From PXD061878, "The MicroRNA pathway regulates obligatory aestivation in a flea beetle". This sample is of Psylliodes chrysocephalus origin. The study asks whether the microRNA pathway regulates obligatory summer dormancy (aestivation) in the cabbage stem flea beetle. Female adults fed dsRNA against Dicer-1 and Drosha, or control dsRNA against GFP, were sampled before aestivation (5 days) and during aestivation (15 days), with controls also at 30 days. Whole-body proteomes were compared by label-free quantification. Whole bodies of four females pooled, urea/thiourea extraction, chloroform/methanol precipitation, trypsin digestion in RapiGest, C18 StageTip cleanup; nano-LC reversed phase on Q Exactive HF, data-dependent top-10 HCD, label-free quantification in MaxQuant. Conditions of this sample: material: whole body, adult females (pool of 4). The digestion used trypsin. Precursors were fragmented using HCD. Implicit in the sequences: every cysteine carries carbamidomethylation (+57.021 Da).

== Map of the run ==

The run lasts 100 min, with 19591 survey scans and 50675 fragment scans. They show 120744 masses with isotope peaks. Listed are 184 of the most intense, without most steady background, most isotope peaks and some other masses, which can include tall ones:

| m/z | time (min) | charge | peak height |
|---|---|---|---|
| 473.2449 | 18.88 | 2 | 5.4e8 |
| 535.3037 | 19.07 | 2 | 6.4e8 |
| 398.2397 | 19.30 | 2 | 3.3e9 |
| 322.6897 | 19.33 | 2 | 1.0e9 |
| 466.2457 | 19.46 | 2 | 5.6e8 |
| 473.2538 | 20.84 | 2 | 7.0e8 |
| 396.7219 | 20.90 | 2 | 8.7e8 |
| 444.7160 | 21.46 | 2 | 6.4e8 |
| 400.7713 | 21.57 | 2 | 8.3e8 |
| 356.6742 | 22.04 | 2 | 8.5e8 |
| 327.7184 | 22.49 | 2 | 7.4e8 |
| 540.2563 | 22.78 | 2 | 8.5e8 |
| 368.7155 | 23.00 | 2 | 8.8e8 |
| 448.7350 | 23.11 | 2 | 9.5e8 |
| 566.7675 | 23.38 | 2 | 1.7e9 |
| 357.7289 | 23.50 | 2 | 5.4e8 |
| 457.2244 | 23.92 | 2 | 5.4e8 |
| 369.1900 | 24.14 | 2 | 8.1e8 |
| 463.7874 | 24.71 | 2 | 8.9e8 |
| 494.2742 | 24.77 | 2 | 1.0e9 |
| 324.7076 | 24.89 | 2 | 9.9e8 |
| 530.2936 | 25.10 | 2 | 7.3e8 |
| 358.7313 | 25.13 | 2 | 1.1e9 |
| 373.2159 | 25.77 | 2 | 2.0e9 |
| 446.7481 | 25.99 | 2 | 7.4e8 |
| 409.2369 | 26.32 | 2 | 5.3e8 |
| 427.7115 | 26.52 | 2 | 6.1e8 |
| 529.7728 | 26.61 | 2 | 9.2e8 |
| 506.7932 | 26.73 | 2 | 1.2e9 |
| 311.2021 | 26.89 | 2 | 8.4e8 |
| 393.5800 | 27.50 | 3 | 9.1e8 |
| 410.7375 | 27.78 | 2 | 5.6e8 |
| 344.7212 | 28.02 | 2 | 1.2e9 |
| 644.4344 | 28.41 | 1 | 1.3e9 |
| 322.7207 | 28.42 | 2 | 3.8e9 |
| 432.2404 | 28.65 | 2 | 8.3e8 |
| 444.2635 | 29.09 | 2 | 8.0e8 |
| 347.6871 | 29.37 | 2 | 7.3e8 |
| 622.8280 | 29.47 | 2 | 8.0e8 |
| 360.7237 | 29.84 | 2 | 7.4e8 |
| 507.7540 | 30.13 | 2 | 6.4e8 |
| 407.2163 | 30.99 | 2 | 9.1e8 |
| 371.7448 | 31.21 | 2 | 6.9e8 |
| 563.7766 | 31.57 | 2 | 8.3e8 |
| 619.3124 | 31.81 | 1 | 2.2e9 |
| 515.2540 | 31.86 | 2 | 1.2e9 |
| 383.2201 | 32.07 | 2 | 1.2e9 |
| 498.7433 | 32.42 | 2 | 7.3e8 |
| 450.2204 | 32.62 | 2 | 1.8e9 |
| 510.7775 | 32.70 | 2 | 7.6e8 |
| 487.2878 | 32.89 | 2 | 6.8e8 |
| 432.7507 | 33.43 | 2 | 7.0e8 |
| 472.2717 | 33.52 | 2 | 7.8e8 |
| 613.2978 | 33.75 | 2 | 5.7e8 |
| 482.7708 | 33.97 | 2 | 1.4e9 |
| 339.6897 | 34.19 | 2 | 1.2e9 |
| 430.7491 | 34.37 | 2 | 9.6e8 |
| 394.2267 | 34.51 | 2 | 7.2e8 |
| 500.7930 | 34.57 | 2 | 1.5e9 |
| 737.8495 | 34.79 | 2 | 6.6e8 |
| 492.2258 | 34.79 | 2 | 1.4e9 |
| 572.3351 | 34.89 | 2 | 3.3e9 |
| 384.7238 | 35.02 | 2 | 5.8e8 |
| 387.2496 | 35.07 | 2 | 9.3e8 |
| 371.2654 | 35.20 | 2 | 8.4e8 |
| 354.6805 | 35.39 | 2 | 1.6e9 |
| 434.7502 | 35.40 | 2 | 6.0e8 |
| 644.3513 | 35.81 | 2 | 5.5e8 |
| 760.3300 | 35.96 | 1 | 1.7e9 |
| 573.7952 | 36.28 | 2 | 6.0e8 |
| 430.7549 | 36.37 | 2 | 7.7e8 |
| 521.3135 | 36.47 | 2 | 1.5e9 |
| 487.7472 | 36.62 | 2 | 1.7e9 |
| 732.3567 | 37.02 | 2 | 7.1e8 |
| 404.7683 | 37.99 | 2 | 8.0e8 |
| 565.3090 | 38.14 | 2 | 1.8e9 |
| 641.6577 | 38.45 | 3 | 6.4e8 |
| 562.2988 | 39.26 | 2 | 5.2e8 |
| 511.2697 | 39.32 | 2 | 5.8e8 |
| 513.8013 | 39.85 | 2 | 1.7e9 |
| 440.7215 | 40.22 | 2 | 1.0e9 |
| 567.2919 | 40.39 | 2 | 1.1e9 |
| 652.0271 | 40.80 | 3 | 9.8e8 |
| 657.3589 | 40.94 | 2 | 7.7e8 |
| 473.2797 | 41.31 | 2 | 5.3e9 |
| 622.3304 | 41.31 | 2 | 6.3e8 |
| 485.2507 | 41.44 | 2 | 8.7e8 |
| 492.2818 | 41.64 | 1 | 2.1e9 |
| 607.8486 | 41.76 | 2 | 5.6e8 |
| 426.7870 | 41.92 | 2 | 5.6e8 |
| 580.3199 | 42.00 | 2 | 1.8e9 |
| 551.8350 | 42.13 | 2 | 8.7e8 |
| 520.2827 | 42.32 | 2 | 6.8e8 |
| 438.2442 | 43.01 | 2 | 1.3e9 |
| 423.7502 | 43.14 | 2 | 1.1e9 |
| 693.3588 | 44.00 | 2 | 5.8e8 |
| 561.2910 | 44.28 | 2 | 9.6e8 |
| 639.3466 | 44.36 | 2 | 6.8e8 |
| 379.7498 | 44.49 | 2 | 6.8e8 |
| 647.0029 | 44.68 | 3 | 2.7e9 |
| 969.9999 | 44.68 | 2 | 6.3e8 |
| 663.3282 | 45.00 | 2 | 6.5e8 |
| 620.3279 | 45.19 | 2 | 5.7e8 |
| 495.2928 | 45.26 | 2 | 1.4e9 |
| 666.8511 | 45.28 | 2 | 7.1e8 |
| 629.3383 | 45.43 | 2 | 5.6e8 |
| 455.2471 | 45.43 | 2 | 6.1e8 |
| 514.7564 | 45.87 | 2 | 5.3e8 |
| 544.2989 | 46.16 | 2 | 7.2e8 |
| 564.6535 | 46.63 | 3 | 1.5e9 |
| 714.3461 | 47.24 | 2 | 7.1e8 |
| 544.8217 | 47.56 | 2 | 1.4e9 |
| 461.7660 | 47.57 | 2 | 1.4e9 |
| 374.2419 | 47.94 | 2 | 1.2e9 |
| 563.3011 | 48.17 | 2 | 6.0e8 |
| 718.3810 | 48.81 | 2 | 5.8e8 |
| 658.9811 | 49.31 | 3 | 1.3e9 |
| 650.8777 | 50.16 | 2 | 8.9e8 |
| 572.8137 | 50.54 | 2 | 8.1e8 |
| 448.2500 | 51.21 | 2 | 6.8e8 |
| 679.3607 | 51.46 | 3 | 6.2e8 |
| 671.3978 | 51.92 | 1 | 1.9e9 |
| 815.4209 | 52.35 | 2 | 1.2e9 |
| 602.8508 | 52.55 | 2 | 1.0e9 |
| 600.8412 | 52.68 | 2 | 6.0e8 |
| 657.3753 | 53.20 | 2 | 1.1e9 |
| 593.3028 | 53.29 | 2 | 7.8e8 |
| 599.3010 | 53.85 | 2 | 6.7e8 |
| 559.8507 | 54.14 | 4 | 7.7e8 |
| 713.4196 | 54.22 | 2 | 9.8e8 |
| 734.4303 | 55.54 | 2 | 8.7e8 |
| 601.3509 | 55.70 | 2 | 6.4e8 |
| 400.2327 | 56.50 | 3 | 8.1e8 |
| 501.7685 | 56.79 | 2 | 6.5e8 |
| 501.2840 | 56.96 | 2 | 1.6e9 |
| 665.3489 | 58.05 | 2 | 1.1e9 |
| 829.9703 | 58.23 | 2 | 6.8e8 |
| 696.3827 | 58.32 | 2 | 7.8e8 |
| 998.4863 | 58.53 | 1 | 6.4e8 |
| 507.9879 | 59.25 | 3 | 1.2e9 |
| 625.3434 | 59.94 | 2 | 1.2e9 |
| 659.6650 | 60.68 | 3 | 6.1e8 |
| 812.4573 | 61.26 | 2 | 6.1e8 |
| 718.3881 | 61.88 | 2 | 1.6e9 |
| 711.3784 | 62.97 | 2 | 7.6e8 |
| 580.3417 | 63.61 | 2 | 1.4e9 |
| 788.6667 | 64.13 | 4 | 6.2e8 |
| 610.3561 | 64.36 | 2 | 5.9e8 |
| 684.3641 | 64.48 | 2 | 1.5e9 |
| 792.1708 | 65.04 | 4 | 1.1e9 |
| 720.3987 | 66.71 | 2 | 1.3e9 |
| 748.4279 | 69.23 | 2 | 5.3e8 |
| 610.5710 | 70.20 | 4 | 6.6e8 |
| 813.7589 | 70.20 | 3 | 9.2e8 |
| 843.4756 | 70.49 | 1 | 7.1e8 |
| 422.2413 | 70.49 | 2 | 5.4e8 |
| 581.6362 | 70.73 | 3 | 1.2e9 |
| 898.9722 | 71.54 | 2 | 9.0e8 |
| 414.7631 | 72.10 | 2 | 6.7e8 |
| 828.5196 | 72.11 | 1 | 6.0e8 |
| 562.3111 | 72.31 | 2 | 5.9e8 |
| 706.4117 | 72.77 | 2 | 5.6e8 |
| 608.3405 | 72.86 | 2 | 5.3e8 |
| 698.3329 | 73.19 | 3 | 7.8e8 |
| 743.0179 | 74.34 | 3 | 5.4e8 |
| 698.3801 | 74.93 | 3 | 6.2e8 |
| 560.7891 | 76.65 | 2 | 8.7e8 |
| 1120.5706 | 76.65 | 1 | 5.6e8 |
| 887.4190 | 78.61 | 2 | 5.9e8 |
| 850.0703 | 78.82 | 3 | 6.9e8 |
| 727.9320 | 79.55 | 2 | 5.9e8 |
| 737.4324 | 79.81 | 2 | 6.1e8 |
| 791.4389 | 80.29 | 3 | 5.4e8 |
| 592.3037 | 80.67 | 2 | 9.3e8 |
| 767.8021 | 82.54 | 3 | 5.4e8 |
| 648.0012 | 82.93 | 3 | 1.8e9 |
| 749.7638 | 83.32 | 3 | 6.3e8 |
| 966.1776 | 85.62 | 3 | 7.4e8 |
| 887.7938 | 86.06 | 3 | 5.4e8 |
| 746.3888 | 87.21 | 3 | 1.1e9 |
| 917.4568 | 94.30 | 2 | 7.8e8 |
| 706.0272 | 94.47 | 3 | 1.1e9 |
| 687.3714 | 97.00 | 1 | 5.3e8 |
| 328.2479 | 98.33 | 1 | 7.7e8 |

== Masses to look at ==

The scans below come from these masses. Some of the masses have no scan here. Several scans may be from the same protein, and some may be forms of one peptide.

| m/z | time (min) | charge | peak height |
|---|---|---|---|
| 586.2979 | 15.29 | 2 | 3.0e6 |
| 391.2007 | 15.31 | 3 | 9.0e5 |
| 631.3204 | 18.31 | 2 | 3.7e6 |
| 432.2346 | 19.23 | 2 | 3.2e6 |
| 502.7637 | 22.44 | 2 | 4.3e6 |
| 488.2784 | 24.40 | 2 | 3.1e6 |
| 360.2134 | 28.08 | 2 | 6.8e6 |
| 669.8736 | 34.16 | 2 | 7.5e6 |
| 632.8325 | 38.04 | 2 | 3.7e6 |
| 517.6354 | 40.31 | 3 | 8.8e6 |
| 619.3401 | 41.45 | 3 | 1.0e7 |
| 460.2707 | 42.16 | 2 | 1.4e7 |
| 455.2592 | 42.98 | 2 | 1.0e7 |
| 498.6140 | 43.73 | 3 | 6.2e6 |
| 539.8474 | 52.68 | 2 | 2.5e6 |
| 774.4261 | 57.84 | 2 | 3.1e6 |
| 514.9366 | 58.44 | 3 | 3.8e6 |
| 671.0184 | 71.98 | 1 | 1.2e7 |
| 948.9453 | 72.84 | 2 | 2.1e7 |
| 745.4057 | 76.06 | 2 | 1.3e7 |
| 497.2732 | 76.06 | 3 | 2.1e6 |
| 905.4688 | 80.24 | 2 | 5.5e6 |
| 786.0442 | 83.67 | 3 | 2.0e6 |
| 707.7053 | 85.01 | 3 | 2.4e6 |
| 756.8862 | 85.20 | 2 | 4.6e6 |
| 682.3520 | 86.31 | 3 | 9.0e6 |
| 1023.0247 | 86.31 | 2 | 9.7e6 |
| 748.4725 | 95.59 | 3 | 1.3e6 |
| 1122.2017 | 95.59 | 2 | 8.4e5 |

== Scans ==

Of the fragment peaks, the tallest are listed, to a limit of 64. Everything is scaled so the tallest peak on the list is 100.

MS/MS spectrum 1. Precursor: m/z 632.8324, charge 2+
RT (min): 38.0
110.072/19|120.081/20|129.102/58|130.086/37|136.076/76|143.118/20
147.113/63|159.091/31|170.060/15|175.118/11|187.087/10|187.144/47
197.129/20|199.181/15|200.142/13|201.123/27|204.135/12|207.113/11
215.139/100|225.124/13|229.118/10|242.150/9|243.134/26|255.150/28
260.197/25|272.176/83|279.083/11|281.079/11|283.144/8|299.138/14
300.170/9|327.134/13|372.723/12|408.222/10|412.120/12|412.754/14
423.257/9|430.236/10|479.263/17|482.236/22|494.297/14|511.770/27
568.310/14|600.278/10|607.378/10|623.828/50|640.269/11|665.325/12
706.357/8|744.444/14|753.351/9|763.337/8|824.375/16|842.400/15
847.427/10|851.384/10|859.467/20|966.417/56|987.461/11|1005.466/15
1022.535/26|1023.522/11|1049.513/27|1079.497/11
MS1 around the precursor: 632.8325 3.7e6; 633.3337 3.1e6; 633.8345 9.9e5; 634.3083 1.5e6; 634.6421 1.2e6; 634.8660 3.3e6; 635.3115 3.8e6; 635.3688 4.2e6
Ions assigned:
m/z 110.07: immonium H
m/z 129.10: y1-H2O
m/z 130.09: y1-NH3
m/z 136.08: immonium Y
m/z 147.11: y1
m/z 215.14: a2
m/z 225.12: b2-H2O
m/z 243.13: b2
m/z 260.20: y2
m/z 372.72: y6^2+
m/z 423.26: y3
m/z 430.24: y7^2+
m/z 494.30: y4
m/z 511.77: y8^2+
m/z 568.31: y9^2+
m/z 607.38: y5
m/z 623.83: parent-H2O^2+
m/z 640.27: b5-H2O
m/z 744.44: y6
m/z 753.35: b6-H2O
m/z 842.40: b7
m/z 859.47: y7
m/z 987.46: b8-H2O
m/z 1005.47: b8
m/z 1022.54: y8
Match: ELYDHLAYLK
Certainty: 99%
Likely co-fragmented peptide: WIDADADANFK/2 at m/z 633.29, with b2 300.17, y3 408.22, y4 479.26, y6 665.33, y8 851.38, y9 966.42, y10 1079.50

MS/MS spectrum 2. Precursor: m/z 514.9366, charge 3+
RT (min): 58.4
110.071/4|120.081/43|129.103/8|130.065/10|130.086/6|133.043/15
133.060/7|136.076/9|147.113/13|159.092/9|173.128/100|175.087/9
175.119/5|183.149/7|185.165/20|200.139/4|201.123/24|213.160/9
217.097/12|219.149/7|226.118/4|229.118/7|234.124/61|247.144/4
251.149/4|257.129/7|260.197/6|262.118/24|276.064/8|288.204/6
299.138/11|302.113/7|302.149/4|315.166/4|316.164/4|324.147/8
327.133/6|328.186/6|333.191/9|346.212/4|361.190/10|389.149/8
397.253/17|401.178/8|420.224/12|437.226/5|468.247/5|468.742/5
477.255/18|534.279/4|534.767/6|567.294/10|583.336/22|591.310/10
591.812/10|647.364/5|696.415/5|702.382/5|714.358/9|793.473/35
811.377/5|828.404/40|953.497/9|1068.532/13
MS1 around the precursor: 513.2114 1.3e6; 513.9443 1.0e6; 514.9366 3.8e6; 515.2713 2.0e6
Ions assigned:
m/z 110.07: immonium H
m/z 120.08: immonium F
m/z 129.10: y1-H2O
m/z 130.09: y1-NH3
m/z 133.04: immonium C(cam)
m/z 147.11: y1
m/z 159.09: immonium W
m/z 185.17: int(VL-CO)
m/z 201.12: int(LD-CO)
m/z 213.16: int(VL)
m/z 219.15: int(FV-CO)
m/z 229.12: int(LD)
m/z 234.12: a2
m/z 247.14: int(FV)
m/z 251.15: int(HL)
m/z 260.20: y2
m/z 262.12: b2
m/z 276.06: int(DC)
m/z 324.15: int(WH)
m/z 328.19: int(VLD)
m/z 333.19: a3
m/z 361.19: b3
m/z 389.15: int(LDC)
m/z 397.25: y3
m/z 437.23: int(IWH)
m/z 468.74: y7-NH3^2+
m/z 477.26: y7^2+
m/z 534.28: int(PIWH)
m/z 534.77: y8^2+
m/z 583.34: y4
m/z 591.31: y9^2+
m/z 591.81: y9^2+ iso1
m/z 647.36: int(PIWHL)
m/z 696.42: y5
m/z 793.47: y6
m/z 953.50: y7
m/z 1068.53: y8
Match: NFVLDCPIWHLK with an M+1 precursor
Certainty: 99%

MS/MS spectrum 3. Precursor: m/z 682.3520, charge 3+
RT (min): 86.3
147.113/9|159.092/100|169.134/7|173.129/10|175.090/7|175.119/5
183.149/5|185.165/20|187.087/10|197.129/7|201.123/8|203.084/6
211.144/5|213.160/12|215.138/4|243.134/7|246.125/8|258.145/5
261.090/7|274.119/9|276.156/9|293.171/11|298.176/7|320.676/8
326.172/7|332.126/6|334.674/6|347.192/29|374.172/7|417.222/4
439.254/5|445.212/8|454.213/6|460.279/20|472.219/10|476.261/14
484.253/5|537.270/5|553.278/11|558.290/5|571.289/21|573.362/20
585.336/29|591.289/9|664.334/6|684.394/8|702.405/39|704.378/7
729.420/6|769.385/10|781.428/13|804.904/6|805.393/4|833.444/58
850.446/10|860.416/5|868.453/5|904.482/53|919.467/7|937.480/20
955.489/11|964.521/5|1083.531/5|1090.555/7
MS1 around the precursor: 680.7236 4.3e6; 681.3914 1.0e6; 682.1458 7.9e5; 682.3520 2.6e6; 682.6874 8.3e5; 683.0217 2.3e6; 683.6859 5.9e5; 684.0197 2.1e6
Ions assigned:
m/z 147.11: y1
m/z 159.09: immonium W
m/z 169.13: a2
m/z 173.13: int(LS-CO)
m/z 175.09: int(AM-CO)
m/z 183.15: int(PL-CO)
m/z 197.13: b2
m/z 201.12: int(LS)
m/z 203.08: int(AM)
m/z 211.14: int(PL)
m/z 215.14: int(EL-CO)
m/z 243.13: int(EL)
m/z 246.13: int(WS-CO)
m/z 258.15: y2-H2O
m/z 261.09: int(ME)
m/z 274.12: int(WS)
m/z 276.16: y2
m/z 298.18: b3
m/z 332.13: int(AME)
m/z 347.19: y3
m/z 374.17: int(MEL)
m/z 417.22: y7^2+
m/z 445.21: int(AMEL)
m/z 460.28: y4
m/z 472.22: int(PTWS)
m/z 484.25: b4
m/z 537.27: y9-NH3^2+
m/z 553.28: b5-H2O
m/z 571.29: b5
m/z 573.36: y5
m/z 684.39: y6-H2O
m/z 702.41: y6
m/z 781.43: b7
m/z 833.44: y7
m/z 850.45: b8-H2O
m/z 868.45: b8
m/z 904.48: y8
m/z 937.48: b9-H2O
m/z 955.49: b9
m/z 1090.56: y9
Match: VPTWSPLSSWAMELLAEK
Certainty: 99%

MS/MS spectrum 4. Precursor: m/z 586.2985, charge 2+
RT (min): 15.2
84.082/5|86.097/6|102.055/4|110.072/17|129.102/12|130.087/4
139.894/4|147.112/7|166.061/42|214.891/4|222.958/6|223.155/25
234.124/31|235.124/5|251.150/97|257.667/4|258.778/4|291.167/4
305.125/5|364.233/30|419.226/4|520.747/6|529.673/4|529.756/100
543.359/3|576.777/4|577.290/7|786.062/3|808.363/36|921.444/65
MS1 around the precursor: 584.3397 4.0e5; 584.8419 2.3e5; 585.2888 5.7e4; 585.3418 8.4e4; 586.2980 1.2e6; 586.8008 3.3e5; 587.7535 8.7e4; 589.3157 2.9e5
Ions assigned:
m/z 84.08: immonium K-NH3
m/z 86.10: immonium L/I
m/z 110.07: immonium H
m/z 129.10: y1-H2O
m/z 130.09: y1-NH3
m/z 147.11: y1
m/z 223.16: a2
m/z 251.15: b2
m/z 291.17: y3
m/z 364.23: b3
m/z 419.23: y5
m/z 520.75: y10-H2O^2+
m/z 529.76: y10^2+
m/z 577.29: parent-H2O^2+
m/z 808.36: y8
m/z 921.44: y9
Match: IHLCQTGAGSK
Certainty: 99%

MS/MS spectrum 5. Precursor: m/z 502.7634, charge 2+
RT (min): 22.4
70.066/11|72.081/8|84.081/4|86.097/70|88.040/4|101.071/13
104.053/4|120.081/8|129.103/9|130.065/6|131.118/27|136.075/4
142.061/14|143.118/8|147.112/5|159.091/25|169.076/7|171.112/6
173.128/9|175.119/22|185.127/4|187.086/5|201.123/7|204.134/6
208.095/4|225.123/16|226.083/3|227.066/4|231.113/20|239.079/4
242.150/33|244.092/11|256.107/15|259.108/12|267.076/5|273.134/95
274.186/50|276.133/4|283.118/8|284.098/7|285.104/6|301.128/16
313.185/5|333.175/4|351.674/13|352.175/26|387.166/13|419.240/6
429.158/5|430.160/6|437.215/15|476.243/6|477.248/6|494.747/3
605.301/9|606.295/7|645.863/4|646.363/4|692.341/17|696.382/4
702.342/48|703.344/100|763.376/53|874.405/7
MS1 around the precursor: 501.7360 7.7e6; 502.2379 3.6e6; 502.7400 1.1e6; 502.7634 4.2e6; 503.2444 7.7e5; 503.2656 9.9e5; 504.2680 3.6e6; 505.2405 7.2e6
Ions assigned:
m/z 86.10: immonium L/I
m/z 101.07: immonium Q
m/z 104.05: immonium M
m/z 175.12: y1
m/z 225.12: b2-NH3
m/z 242.15: b2
m/z 313.19: b3
m/z 419.24: y3
m/z 437.22: y8-H2O^2+
m/z 605.30: y5
m/z 692.34: y6
m/z 763.38: y7
m/z 874.41: y8-NH3
Match: LQASGELMR
Certainty: 99%

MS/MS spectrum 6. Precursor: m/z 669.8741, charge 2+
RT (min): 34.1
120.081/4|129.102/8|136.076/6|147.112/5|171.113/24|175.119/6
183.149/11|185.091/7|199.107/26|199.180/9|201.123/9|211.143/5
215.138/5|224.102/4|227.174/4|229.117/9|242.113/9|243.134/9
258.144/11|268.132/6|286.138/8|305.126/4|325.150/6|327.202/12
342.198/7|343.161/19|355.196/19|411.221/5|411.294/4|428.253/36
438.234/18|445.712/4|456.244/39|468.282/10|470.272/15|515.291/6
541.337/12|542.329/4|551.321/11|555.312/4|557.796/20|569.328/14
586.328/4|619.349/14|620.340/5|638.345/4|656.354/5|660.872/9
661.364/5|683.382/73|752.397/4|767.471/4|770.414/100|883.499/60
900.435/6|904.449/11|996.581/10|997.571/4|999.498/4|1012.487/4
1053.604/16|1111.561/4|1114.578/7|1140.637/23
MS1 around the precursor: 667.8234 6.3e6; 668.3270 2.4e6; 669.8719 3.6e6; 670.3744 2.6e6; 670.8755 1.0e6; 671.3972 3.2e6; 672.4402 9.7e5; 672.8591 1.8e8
Ions assigned:
m/z 171.11: a2
m/z 175.12: y1
m/z 185.09: int(PS)
m/z 199.11: b2
m/z 199.18: int(LI-CO)
m/z 201.12: int(IS)
m/z 224.10: int(PSG-H2O)
m/z 227.17: int(LI)
m/z 242.11: int(PSG)
m/z 258.14: a3
m/z 268.13: b3-H2O
m/z 286.14: b3
m/z 325.15: b4-H2O
m/z 342.20: y7^2+
m/z 343.16: b4
m/z 355.20: int(PSGL)
m/z 428.25: a5
m/z 438.23: b5-H2O
m/z 456.24: b5
m/z 468.28: int(PSGLI)
m/z 515.29: y5
m/z 541.34: a6
m/z 551.32: b6-H2O
m/z 555.31: int(PSGLIS)
m/z 569.33: b6
m/z 586.33: y6
m/z 619.35: y13^2+
m/z 638.35: b7-H2O
m/z 656.35: b7
m/z 660.87: parent-H2O^2+
m/z 661.36: parent-NH3^2+
m/z 683.38: y7
m/z 752.40: y8-H2O
m/z 770.41: y8
m/z 883.50: y9
m/z 996.58: y10
m/z 1053.60: y11
m/z 1140.64: y12
Match: TPSGLISPASPVGR
Certainty: 99%

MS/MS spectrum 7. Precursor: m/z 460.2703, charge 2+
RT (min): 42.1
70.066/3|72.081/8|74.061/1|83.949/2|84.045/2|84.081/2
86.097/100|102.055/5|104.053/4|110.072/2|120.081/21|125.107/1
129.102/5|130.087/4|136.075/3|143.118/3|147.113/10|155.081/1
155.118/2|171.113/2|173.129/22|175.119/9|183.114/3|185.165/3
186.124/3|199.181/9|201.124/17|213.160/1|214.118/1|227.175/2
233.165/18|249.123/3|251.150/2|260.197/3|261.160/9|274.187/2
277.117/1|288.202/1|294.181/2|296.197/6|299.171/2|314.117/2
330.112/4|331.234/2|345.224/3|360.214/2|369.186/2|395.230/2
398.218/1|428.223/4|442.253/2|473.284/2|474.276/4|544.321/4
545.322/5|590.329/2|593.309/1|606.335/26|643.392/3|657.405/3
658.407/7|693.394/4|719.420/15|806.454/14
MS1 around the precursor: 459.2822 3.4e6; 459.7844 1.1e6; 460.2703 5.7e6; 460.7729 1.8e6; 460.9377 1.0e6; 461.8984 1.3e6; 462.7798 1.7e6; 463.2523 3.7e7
Ions assigned:
m/z 72.08: immonium V
m/z 86.10: immonium L/I
m/z 120.08: immonium F
m/z 143.12: int(AV-CO)
m/z 171.11: int(AV)
m/z 173.13: a2
m/z 175.12: y1
m/z 183.11: b2-H2O
m/z 201.12: b2
m/z 233.17: int(LF-CO)
m/z 261.16: int(LF)
m/z 274.19: y2
m/z 296.20: b3-H2O
m/z 345.22: y3
m/z 360.21: y6^2+
m/z 606.34: y5
m/z 719.42: y6
m/z 806.45: y7
Match: LSLFNAVR
Certainty: 85%

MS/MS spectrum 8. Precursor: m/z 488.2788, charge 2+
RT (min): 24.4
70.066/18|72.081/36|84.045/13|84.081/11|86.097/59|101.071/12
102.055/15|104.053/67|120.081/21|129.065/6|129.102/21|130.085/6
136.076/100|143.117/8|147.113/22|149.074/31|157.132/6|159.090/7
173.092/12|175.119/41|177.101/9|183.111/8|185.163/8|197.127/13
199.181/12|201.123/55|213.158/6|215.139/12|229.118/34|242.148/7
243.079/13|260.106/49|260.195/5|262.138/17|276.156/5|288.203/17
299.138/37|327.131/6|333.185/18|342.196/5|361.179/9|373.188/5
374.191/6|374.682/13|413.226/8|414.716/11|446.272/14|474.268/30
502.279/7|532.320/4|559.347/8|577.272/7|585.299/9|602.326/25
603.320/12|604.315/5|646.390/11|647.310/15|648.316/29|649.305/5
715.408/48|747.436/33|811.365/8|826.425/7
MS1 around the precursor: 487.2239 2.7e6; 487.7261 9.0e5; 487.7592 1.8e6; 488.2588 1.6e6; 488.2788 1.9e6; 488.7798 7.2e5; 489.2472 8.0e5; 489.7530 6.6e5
Ions assigned:
m/z 72.08: immonium V
m/z 84.05: immonium E-H2O
m/z 86.10: immonium L/I
m/z 102.06: immonium E
m/z 175.12: y1
m/z 201.12: a2
m/z 229.12: b2
m/z 333.19: y3
m/z 446.27: y4
m/z 646.39: y6
m/z 747.44: y7
Match: VETSLISAR
Certainty: 85%

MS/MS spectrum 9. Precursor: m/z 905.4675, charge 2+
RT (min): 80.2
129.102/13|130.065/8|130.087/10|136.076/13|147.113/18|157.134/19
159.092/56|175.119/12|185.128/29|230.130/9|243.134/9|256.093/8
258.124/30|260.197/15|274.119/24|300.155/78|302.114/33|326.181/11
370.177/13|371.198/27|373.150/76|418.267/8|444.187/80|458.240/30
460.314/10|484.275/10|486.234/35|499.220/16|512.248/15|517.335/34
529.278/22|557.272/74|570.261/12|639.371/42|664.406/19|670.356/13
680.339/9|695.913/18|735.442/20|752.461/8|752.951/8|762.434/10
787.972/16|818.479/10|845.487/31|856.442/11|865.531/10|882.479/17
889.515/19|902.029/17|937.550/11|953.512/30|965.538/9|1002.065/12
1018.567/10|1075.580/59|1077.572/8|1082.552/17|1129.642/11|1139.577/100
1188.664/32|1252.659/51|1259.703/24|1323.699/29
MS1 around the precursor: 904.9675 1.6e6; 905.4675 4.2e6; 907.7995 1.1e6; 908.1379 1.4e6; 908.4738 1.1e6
Ions assigned: none made
Match: no reliable match

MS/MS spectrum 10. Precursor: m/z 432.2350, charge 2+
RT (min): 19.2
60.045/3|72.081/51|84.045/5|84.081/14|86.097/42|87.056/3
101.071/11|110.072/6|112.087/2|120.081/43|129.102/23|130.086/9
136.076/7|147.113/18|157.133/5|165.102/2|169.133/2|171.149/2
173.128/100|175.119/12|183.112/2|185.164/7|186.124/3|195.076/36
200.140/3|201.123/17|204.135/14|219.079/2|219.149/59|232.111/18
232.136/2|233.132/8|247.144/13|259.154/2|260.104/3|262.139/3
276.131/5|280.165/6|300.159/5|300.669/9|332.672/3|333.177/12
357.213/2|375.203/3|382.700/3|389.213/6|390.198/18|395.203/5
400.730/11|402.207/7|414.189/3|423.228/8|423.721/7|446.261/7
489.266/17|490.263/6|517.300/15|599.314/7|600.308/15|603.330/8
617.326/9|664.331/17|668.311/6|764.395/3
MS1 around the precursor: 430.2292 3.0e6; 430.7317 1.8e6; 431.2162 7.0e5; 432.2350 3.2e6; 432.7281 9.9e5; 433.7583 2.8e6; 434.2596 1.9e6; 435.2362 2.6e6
Ions assigned:
m/z 72.08: immonium V
m/z 84.05: immonium E-H2O
m/z 84.08: immonium K-NH3
m/z 101.07: immonium Q
m/z 120.08: immonium F
m/z 129.10: y1-H2O
m/z 130.09: y1-NH3
m/z 147.11: y1
m/z 186.12: y2-H2O
m/z 204.14: y2
m/z 219.15: a2
m/z 247.14: b2
m/z 300.16: y6-H2O^2+
m/z 333.18: y3
m/z 375.20: b3
m/z 382.70: y7^2+
m/z 390.20: y4
m/z 423.23: parent-H2O^2+
m/z 423.72: parent-NH3^2+
m/z 489.27: y5
m/z 599.31: y6-H2O
m/z 617.33: y6
m/z 764.40: y7
Match: VFQVGEGK
Certainty: 99%

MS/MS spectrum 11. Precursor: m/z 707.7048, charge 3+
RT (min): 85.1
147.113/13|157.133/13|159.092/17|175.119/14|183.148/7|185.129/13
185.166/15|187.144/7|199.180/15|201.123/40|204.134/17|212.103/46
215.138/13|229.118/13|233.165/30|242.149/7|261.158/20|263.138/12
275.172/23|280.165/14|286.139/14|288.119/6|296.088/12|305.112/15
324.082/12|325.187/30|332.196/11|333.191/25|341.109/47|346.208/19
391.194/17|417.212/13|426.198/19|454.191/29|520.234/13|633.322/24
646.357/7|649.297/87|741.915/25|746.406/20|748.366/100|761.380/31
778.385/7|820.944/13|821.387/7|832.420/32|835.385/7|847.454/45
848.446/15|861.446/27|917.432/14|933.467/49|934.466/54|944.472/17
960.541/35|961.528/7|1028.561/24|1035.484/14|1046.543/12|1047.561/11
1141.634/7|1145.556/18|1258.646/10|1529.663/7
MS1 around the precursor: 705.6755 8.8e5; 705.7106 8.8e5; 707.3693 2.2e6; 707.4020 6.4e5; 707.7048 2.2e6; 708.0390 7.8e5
Ions assigned:
m/z 147.11: y1
m/z 159.09: immonium W
m/z 233.17: a2
m/z 261.16: b2
m/z 288.12: int(TAD)
m/z 333.19: y2
m/z 646.36: y5
m/z 761.38: y6
m/z 832.42: y7
m/z 933.47: y8
m/z 934.47: y8 iso1
m/z 944.47: b9-H2O
m/z 1046.54: y9
m/z 1141.63: y10-H2O
Match: FLSNWLGSGLLTADAEIWK
Certainty: 90%

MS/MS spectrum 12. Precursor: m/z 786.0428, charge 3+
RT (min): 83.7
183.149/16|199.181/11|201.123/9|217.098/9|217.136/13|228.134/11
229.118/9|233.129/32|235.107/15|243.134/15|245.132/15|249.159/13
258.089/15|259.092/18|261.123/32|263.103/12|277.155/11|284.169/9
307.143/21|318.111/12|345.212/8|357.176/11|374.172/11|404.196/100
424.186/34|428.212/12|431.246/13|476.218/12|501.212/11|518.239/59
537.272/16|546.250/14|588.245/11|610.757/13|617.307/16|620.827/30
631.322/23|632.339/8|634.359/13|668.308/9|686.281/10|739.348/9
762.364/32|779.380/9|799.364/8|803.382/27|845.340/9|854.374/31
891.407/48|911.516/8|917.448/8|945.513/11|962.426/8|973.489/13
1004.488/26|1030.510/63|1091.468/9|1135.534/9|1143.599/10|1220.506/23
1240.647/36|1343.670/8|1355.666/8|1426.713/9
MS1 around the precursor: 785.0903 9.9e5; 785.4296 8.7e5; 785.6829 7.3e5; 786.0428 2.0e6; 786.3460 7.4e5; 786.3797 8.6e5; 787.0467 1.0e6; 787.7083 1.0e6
Ions assigned:
m/z 228.13: int(IGG)
m/z 235.11: a2
m/z 263.10: b2
m/z 284.17: y2
m/z 318.11: int(MAD)
m/z 424.19: int(PYY)
m/z 431.25: y3
m/z 537.27: int(PYYI)
m/z 617.31: y5
m/z 620.83: y11^2+
m/z 668.31: int(PYYIM)
m/z 686.28: b5
m/z 739.35: int(PYYIMA)
m/z 779.38: y14^2+
m/z 799.36: b6
m/z 803.38: y6
m/z 917.45: y16^2+
m/z 973.49: y8
m/z 1030.51: y9
m/z 1143.60: y10
m/z 1240.65: y11
m/z 1355.67: y12
m/z 1426.71: y13
Match: FDPYYIMADPIGGLWADFHK
Certainty: 99%

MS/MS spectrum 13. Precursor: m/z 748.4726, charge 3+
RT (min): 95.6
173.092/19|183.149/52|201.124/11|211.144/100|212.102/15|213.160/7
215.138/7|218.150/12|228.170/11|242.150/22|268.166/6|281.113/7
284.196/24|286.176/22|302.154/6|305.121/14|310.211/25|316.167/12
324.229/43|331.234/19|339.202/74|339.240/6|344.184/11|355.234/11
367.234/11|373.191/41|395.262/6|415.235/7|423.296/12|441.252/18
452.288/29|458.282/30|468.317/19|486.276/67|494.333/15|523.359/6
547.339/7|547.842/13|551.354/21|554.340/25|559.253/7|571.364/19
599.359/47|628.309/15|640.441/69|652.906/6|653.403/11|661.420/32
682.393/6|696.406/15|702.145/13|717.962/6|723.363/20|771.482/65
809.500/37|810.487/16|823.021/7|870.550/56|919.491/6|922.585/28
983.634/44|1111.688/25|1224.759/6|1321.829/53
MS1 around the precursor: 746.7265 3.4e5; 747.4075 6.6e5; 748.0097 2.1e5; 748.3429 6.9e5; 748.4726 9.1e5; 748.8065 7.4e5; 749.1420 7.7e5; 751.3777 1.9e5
Ions assigned:
m/z 183.15: int(IP-CO)
m/z 201.12: y2-NH3
m/z 211.14: int(IP)
m/z 213.16: int(LV)
m/z 218.15: y2
m/z 242.15: int(LQ)
m/z 284.20: b3
m/z 302.15: int(GLM)
m/z 310.21: int(PLV)
m/z 316.17: int(LMA)
m/z 324.23: int(IPL)
m/z 331.23: y3
m/z 339.20: int(PLQ)
m/z 355.23: int(LQL)
m/z 373.19: int(GLMA)
m/z 415.24: b4
m/z 423.30: int(PLVI)
m/z 441.25: int(LVMP)
m/z 452.29: int(IPLQ)
m/z 458.28: a5
m/z 486.28: b5
m/z 494.33: int(PLVIA)
m/z 547.84: y10-NH3^2+
m/z 551.35: int(PLQLV)
m/z 571.36: a6
m/z 599.36: b6
m/z 640.44: y6
m/z 652.91: y12-NH3^2+
m/z 661.42: y12^2+
m/z 682.39: int(PLQLVM)
m/z 696.41: b7
m/z 717.96: y13^2+
m/z 771.48: y7
m/z 809.50: b8
m/z 823.02: y15^2+
m/z 870.55: y8
m/z 922.59: b9
m/z 983.63: y9
m/z 1111.69: y10
m/z 1321.83: y12
Match: LGLMAIPLIPLQLVMPLVIAK
Certainty: 99%

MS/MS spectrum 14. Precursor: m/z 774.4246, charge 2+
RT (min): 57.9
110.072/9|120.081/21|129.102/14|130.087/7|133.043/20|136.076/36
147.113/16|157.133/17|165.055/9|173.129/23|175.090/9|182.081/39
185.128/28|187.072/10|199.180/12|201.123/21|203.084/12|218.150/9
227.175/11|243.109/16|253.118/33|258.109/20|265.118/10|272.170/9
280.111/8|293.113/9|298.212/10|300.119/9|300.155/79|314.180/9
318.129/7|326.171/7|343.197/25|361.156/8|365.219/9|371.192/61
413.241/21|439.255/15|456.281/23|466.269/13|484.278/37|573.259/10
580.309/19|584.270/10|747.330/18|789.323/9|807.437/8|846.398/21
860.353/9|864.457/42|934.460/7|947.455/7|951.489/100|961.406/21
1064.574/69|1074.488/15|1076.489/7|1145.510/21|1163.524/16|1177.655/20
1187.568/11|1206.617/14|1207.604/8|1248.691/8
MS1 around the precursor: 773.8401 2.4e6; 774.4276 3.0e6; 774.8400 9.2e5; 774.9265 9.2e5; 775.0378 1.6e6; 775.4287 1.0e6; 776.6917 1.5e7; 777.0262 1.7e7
Ions assigned:
m/z 120.08: immonium F
m/z 129.10: y1-H2O
m/z 130.09: y1-NH3
m/z 147.11: y1
m/z 157.13: a2
m/z 185.13: b2
m/z 187.07: int(AD)
m/z 199.18: int(LL-CO)
m/z 201.12: y2-NH3
m/z 218.15: y2
m/z 227.18: int(LL)
m/z 258.11: int(ADA)
m/z 298.21: int(ALL)
m/z 300.16: b3
m/z 343.20: a4
m/z 365.22: y3
m/z 371.19: b4
m/z 413.24: int(DALL)
m/z 456.28: a5
m/z 466.27: y4
m/z 484.28: b5
m/z 580.31: y5
m/z 807.44: y7
m/z 864.46: y8
m/z 934.46: y9-NH3
m/z 951.49: y9
m/z 1064.57: y10
m/z 1177.66: y11
m/z 1248.69: y12
Match: LADALLSGNINTFAK
Certainty: 99%

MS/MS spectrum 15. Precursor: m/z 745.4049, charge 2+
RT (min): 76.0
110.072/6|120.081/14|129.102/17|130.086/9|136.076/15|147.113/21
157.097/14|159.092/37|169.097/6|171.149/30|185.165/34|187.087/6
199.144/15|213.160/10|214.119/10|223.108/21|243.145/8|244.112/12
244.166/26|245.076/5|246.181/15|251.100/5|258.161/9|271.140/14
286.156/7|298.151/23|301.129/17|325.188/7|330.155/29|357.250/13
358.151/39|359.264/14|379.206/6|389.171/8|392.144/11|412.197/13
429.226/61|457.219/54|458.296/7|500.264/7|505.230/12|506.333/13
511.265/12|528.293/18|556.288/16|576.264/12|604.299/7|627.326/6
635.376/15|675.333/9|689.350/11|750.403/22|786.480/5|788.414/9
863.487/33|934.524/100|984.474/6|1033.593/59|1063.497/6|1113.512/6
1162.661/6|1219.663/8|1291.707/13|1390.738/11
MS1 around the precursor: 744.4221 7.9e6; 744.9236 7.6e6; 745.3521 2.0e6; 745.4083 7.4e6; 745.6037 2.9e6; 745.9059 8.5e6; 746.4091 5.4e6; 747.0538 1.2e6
Ions assigned:
m/z 120.08: immonium F
m/z 129.10: a2
m/z 130.09: y1-NH3
m/z 147.11: y1
m/z 157.10: b2
m/z 159.09: immonium W
m/z 185.17: int(LV-CO)
m/z 213.16: int(LV)
m/z 214.12: b3
m/z 243.15: a4
m/z 245.08: int(DE)
m/z 246.18: y2
m/z 258.16: int(WV-CO)
m/z 271.14: b4
m/z 286.16: int(WV)
m/z 301.13: int(GGW)
m/z 358.15: int(GGGW)
m/z 359.26: y3
m/z 392.14: int(DEF)
m/z 429.23: a5
m/z 457.22: b5
m/z 505.23: int(LDEF)
m/z 506.33: y4
m/z 528.29: a6
m/z 556.29: b6
m/z 627.33: b7
m/z 635.38: y5
m/z 750.40: y6
m/z 863.49: y7
m/z 934.52: y8
m/z 984.47: b10
m/z 1033.59: y9
m/z 1219.66: y10
m/z 1390.74: y13
Match: VGGGWVALDEFLVK
Certainty: 99%

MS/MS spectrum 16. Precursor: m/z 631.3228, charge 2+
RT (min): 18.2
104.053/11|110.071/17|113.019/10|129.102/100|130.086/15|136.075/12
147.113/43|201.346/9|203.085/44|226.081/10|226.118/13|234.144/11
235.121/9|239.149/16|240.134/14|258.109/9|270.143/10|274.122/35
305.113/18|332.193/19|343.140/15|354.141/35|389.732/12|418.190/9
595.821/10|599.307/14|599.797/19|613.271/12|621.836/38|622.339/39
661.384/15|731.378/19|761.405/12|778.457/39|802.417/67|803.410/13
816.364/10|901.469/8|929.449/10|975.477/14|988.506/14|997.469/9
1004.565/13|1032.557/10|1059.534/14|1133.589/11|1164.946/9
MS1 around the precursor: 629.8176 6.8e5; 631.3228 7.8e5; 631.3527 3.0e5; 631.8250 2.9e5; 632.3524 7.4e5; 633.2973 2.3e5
Ions assigned:
m/z 104.05: immonium M
m/z 203.09: b2
m/z 274.12: b3
m/z 343.14: b4-H2O
m/z 731.38: b8
m/z 802.42: y7
m/z 901.47: y8
m/z 988.51: y9
m/z 1059.53: y10
Match: MAASVAVTNQNR
Certainty: 90%

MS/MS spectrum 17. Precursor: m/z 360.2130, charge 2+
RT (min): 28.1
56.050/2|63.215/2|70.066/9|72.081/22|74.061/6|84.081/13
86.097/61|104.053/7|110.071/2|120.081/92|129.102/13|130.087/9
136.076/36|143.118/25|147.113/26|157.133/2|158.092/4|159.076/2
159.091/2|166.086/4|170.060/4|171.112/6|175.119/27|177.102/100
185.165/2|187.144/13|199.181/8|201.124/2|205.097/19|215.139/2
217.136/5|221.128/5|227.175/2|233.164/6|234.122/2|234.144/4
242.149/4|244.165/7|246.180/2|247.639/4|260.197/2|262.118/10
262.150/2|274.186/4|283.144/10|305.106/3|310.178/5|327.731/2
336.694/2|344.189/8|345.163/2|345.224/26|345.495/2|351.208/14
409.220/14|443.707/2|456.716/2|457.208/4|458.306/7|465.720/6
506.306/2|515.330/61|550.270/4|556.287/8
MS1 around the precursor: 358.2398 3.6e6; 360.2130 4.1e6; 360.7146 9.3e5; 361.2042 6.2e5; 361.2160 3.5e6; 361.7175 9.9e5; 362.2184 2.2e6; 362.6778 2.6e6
Ions assigned:
m/z 72.08: immonium V
m/z 86.10: immonium L/I
m/z 120.08: immonium F
m/z 143.12: int(GI-CO)
m/z 158.09: y1-NH3
m/z 171.11: int(GI)
m/z 175.12: y1
m/z 177.10: a2
m/z 205.10: b2
m/z 234.12: a3
m/z 242.15: int(GIA)
m/z 262.12: b3
m/z 274.19: y2
m/z 345.22: y3
m/z 351.21: parent-H2O^2+
m/z 458.31: y4
m/z 515.33: y5
Match: GFGIAVR
Certainty: 70%

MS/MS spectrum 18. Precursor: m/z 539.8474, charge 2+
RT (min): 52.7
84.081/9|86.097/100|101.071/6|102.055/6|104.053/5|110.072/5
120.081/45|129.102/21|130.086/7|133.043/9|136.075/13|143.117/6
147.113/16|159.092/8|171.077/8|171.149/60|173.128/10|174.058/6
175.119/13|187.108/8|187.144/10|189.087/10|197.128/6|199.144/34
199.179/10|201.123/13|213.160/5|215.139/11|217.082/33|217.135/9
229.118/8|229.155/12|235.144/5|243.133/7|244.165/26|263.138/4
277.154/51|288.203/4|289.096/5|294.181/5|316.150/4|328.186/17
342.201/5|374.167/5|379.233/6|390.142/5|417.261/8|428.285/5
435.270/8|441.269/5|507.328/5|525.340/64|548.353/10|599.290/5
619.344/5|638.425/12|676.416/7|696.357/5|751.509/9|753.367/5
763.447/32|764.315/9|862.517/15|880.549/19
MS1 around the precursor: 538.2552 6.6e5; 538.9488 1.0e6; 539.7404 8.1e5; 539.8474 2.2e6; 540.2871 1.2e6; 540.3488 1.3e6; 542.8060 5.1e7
Ions assigned:
m/z 84.08: immonium K-NH3
m/z 86.10: immonium L/I
m/z 102.06: immonium E
m/z 129.10: y1-H2O
m/z 130.09: y1-NH3
m/z 147.11: y1
m/z 171.15: a2
m/z 199.14: b2
m/z 328.19: b3
m/z 342.20: int(VEL)
m/z 379.23: int(LPPA)
m/z 428.29: y4
m/z 441.27: b4
m/z 525.34: y5
m/z 638.43: y6
m/z 751.51: y7
m/z 880.55: y8
Match: VVELLPPALK
Certainty: 99%

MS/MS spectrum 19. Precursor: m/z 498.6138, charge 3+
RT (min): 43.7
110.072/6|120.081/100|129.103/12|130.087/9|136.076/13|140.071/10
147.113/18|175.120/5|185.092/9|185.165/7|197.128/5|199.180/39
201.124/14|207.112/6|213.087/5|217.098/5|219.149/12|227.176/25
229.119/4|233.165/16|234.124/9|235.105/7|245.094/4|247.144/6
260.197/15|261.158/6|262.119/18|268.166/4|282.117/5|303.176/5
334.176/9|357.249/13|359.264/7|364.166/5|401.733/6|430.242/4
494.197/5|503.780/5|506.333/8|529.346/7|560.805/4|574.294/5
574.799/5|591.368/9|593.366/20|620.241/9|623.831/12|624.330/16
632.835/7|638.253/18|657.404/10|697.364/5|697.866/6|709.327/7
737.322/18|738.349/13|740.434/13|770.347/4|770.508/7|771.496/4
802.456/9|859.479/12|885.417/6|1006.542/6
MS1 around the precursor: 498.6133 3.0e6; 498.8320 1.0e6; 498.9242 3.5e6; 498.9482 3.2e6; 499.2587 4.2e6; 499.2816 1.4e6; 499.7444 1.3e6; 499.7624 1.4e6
Ions assigned:
m/z 110.07: immonium H
m/z 120.08: immonium F
m/z 129.10: y1-H2O
m/z 130.09: y1-NH3
m/z 147.11: y1
m/z 199.18: a2
m/z 227.18: b2
m/z 233.17: int(LF-CO)
m/z 234.12: int(FN-CO)
m/z 260.20: y2
m/z 261.16: int(LF)
m/z 262.12: int(FN)
m/z 357.25: y3
m/z 401.73: y7^2+
m/z 430.24: y8^2+
m/z 503.78: y9^2+
m/z 560.81: y10^2+
m/z 591.37: y5
m/z 802.46: y7
m/z 859.48: y8
m/z 1006.54: y9
Match: ILFNFGPNPHPIK
Certainty: 99%
Likely co-fragmented peptide: ETSGHSGVFSFVLK/3 at m/z 498.92, with y3 359.26, y4 506.33, y5 593.37, y6 740.43

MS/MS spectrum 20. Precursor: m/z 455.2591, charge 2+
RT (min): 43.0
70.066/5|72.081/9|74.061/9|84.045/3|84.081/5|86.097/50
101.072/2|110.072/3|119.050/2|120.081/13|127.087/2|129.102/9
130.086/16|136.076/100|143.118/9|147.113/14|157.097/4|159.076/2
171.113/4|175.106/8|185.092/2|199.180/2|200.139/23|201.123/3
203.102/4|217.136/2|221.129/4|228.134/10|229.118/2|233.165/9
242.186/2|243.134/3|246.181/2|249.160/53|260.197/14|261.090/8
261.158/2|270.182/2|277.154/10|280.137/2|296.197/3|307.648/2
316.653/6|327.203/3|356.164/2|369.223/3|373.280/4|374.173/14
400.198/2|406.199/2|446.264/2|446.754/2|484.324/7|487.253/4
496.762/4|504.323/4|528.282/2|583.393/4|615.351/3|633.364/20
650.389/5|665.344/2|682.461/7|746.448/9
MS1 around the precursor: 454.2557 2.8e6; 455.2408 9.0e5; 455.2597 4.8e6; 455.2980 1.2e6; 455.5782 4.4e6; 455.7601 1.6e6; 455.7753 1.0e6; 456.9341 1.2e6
Ions assigned:
m/z 84.05: immonium E-H2O
m/z 84.08: immonium K-NH3
m/z 86.10: immonium L/I
m/z 129.10: y1-H2O
m/z 130.09: y1-NH3
m/z 136.08: immonium Y
m/z 147.11: y1
m/z 242.19: y2-H2O
m/z 243.13: int(LE)
m/z 249.16: a2
m/z 260.20: y2
m/z 261.09: int(EM)
m/z 277.15: b2
m/z 356.16: int(LEM-H2O)
m/z 373.28: y3
m/z 374.17: int(LEM)
m/z 406.20: b3
m/z 504.32: y4
m/z 615.35: y5-H2O
m/z 633.36: y5
m/z 746.45: y6
Match: YLEMIIK
Certainty: 99%

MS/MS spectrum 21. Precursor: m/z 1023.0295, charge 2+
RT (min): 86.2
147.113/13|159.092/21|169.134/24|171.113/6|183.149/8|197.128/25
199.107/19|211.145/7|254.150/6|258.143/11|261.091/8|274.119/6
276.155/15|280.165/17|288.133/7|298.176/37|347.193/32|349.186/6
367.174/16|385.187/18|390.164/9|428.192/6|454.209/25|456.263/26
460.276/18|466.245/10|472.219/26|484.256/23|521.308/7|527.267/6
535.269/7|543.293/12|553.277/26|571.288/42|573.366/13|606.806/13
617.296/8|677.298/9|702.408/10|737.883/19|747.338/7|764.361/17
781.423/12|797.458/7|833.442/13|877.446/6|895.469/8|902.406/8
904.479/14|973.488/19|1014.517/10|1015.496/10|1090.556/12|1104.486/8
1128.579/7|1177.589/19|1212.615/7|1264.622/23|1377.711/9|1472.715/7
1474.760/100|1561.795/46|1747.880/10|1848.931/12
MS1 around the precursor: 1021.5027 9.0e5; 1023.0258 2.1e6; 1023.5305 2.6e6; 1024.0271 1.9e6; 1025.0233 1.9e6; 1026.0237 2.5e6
Same neutral mass as scan 3, in a different charge state and at about the same time. Shared peaks include that scan's y2, y3, y4, y5, y6, y7, y8 and y9.
Ions assigned:
m/z 147.11: y1
m/z 159.09: immonium W
m/z 169.13: a2
m/z 171.11: int(PT-CO)
m/z 183.15: int(PL-CO)
m/z 197.13: b2
m/z 199.11: int(PT)
m/z 211.15: int(PL)
m/z 258.14: y2-H2O
m/z 261.09: int(ME)
m/z 274.12: int(WS)
m/z 276.16: y2
m/z 280.17: b3-H2O
m/z 288.13: int(TW)
m/z 298.18: b3
m/z 347.19: y3
m/z 367.17: int(PTW-H2O)
m/z 385.19: int(PTW)
m/z 456.26: a4
m/z 460.28: y4
m/z 466.25: b4-H2O
m/z 472.22: int(PTWS)
m/z 484.26: b4
m/z 543.29: a5
m/z 553.28: b5-H2O
m/z 571.29: b5
m/z 573.37: y5
m/z 702.41: y6
m/z 737.88: y13^2+
m/z 781.42: b7
m/z 833.44: y7
m/z 904.48: y8
m/z 973.49: y17^2+
m/z 1014.52: parent-NH3^2+
m/z 1090.56: y9
m/z 1177.59: y10
m/z 1212.62: b11
m/z 1264.62: y11
m/z 1377.71: y12
m/z 1474.76: y13
m/z 1561.80: y14
m/z 1747.88: y15
m/z 1848.93: y16
Match: VPTWSPLSSWAMELLAEK
Certainty: 99%

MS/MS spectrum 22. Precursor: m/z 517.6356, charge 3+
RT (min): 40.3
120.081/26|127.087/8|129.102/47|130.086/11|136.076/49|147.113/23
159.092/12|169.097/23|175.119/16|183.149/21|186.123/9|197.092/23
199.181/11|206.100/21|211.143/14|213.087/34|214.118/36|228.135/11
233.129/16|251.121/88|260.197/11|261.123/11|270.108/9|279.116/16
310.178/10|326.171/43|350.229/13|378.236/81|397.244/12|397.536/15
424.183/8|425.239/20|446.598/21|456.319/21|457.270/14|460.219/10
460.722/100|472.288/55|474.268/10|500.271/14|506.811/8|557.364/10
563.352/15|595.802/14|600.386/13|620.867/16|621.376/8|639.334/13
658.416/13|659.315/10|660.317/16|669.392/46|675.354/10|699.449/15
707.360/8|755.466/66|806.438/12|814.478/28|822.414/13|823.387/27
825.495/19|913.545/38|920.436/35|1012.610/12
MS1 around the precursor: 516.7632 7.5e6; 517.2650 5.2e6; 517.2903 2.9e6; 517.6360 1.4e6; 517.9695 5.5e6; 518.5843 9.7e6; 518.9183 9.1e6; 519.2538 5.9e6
Ions assigned:
m/z 175.12: y1
m/z 186.12: a2
m/z 197.09: b2-NH3
m/z 214.12: b2
m/z 228.14: y4-NH3^2+
m/z 326.17: int(PDL)
m/z 350.23: y6^2+
m/z 425.24: int(PDLV)
m/z 446.60: y12^3+
m/z 472.29: y4
m/z 506.81: y9^2+
m/z 563.35: y10^2+
m/z 600.39: y5
m/z 620.87: y11^2+
m/z 639.33: int(PDLVVD)
m/z 669.39: y12^2+
m/z 699.45: y6
m/z 814.48: y7
m/z 913.55: y8
m/z 1012.61: y9
Match: VNPDLVVDVKPSLR
Certainty: 99%
Likely co-fragmented peptide: MFPTTPLVK/2 at m/z 517.29, with y1 147.11, b2 279.12, y4 456.32, y5 557.36, y6 658.42, y7 755.47

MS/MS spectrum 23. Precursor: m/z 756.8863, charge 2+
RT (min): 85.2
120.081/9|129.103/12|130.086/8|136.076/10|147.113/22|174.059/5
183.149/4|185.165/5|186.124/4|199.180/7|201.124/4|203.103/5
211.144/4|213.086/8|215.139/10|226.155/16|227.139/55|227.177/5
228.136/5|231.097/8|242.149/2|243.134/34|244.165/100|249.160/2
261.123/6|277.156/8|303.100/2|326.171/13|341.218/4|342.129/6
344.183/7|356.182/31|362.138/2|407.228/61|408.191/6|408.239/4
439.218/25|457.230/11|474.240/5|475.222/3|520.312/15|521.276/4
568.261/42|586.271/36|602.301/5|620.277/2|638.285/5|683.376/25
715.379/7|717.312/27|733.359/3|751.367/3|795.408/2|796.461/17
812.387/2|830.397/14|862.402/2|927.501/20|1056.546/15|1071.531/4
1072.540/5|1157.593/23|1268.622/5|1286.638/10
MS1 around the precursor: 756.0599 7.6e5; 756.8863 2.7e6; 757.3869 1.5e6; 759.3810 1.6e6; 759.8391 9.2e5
Ions assigned:
m/z 129.10: y1-H2O
m/z 130.09: y1-NH3
m/z 136.08: immonium Y
m/z 147.11: y1
m/z 203.10: int(ET-CO)
m/z 213.09: int(ET-H2O)
m/z 215.14: int(LE-CO)
m/z 226.16: y2-H2O
m/z 227.14: b2
m/z 231.10: int(ET)
m/z 243.13: int(LE)
m/z 244.17: y2
m/z 249.16: int(LY-CO)
m/z 261.12: int(YP)
m/z 277.16: int(LY)
m/z 326.17: int(LET-H2O)
m/z 344.18: int(LET)
m/z 356.18: b3
m/z 362.14: int(TEM)
m/z 407.23: y3
m/z 439.22: b4-H2O
m/z 457.23: b4
m/z 475.22: int(TEML)
m/z 520.31: y4
m/z 521.28: int(MLYL)
m/z 568.26: b5-H2O
m/z 586.27: b5
m/z 683.38: y5
m/z 717.31: b6
m/z 796.46: y6
m/z 812.39: b7-H2O
m/z 830.40: b7
m/z 927.50: y7
m/z 1056.55: y8
m/z 1157.59: y9
m/z 1268.62: y10-H2O
m/z 1286.64: y10
Match: (ac)-ALETEMLYLYPK
Certainty: 99%

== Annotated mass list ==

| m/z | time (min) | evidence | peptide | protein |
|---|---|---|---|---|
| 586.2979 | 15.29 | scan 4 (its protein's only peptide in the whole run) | IHLCQTGAGSK | NADH dehydrogenase [ubiquinone] 1 alpha subcomplex subunit 2 (A0A9P0GA39) (rests on one peptide) |
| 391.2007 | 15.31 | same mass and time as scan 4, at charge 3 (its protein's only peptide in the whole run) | IHLCQTGAGSK | NADH dehydrogenase [ubiquinone] 1 alpha subcomplex subunit 2 (A0A9P0GA39) (rests on one peptide) |
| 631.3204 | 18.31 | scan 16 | MAASVAVTNQNR | Zinc finger RNA-binding protein (A0A9P0CW81) |
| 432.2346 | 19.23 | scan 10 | VFQVGEGK | Microtubule-actin cross-linking factor 1 (A0A9P0CN41) |
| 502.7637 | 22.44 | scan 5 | LQASGELMR | Uncharacterized protein (A0A9P0CT99) |
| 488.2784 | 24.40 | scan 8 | VETSLISAR | Transglutaminase-like domain-containing protein (A0A9P0CU23) |
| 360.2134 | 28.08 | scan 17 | GFGIAVR (uncertain) | Uncharacterized protein (A0A9P0CT99), if the peptide is right |
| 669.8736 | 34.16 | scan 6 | TPSGLISPASPVGR | Microtubule-actin cross-linking factor 1 (A0A9P0CN41) |
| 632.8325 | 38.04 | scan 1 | ELYDHLAYLK | Microtubule-actin cross-linking factor 1 (A0A9P0CN41) |
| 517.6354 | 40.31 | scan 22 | VNPDLVVDVKPSLR | Zinc finger RNA-binding protein (A0A9P0CW81) |
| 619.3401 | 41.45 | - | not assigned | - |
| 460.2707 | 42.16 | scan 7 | LSLFNAVR | Transglutaminase-like domain-containing protein (A0A9P0CU23) |
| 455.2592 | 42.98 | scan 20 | YLEMIIK | Cytochrome P450 (A0A9P0CYY6) |
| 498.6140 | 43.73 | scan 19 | ILFNFGPNPHPIK | Transglutaminase-like domain-containing protein (A0A9P0CU23) |
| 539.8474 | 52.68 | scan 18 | VVELLPPALK | Zinc finger RNA-binding protein (A0A9P0CW81) |
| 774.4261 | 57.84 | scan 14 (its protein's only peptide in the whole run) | LADALLSGNINTFAK | Ubiquitin-like domain-containing protein (A0A9P0GJY9) (rests on one peptide) |
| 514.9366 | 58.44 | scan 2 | NFVLDCPIWHLK with an M+1 precursor | Uncharacterized protein (A0A9P0CT99) |
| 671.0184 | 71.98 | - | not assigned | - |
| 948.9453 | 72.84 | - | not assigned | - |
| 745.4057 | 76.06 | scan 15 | VGGGWVALDEFLVK | Microtubule-actin cross-linking factor 1 (A0A9P0CN41) |
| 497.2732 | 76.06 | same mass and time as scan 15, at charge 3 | VGGGWVALDEFLVK | Microtubule-actin cross-linking factor 1 (A0A9P0CN41) |
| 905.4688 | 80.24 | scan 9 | not assigned | - |
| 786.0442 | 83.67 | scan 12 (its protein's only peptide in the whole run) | FDPYYIMADPIGGLWADFHK | Cytochrome P450 (A0A9P0GIN4) (rests on one peptide) |
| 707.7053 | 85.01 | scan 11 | FLSNWLGSGLLTADAEIWK | Cytochrome P450 (A0A9P0CYY6) |
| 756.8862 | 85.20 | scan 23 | (ac)-ALETEMLYLYPK | Transglutaminase-like domain-containing protein (A0A9P0CU23) |
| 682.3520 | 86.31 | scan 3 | VPTWSPLSSWAMELLAEK | Zinc finger RNA-binding protein (A0A9P0CW81) |
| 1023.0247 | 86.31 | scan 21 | VPTWSPLSSWAMELLAEK | Zinc finger RNA-binding protein (A0A9P0CW81) |
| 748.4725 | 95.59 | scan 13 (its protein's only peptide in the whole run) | LGLMAIPLIPLQLVMPLVIAK | Acetyl-coenzyme A transporter 1 (A0A9P0CXT5) (rests on one peptide) |
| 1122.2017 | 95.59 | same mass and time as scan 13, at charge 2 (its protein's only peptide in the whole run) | LGLMAIPLIPLQLVMPLVIAK | Acetyl-coenzyme A transporter 1 (A0A9P0CXT5) (rests on one peptide) |

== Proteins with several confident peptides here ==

- Scans 1, 6, 10 and 15: 4 peptides of Microtubule-actin cross-linking factor 1 (PSYICH_LOCUS2778, A0A9P0CN41). These scans cover residues 9-18, 141-148, 171-184 and 360-373 of its 449 residues.
- Scans 2 and 5: 2 peptides of Uncharacterized protein (PSYICH_LOCUS5164, A0A9P0CT99). These scans cover residues 209-220 and 767-775 of its 883 residues. Scan 17 may belong here too.
- Scans 3, 16, 18, 21 and 22: 4 peptides of Zinc finger RNA-binding protein (PSYICH_LOCUS7989, A0A9P0CW81). These scans cover residues 184-195, 342-355, 556-565 and 660-677 of its 801 residues.
- Scans 7, 8, 19 and 23: 4 peptides of Transglutaminase-like domain-containing protein (PSYICH_LOCUS6504, A0A9P0CU23). These scans cover residues 2-13, 63-75, 129-137 and 474-481 of its 713 residues.
- Scans 11 and 20: 2 peptides of Cytochrome P450 (PSYICH_LOCUS8502, A0A9P0CYY6). These scans cover residues 105-123 and 360-366 of its 501 residues.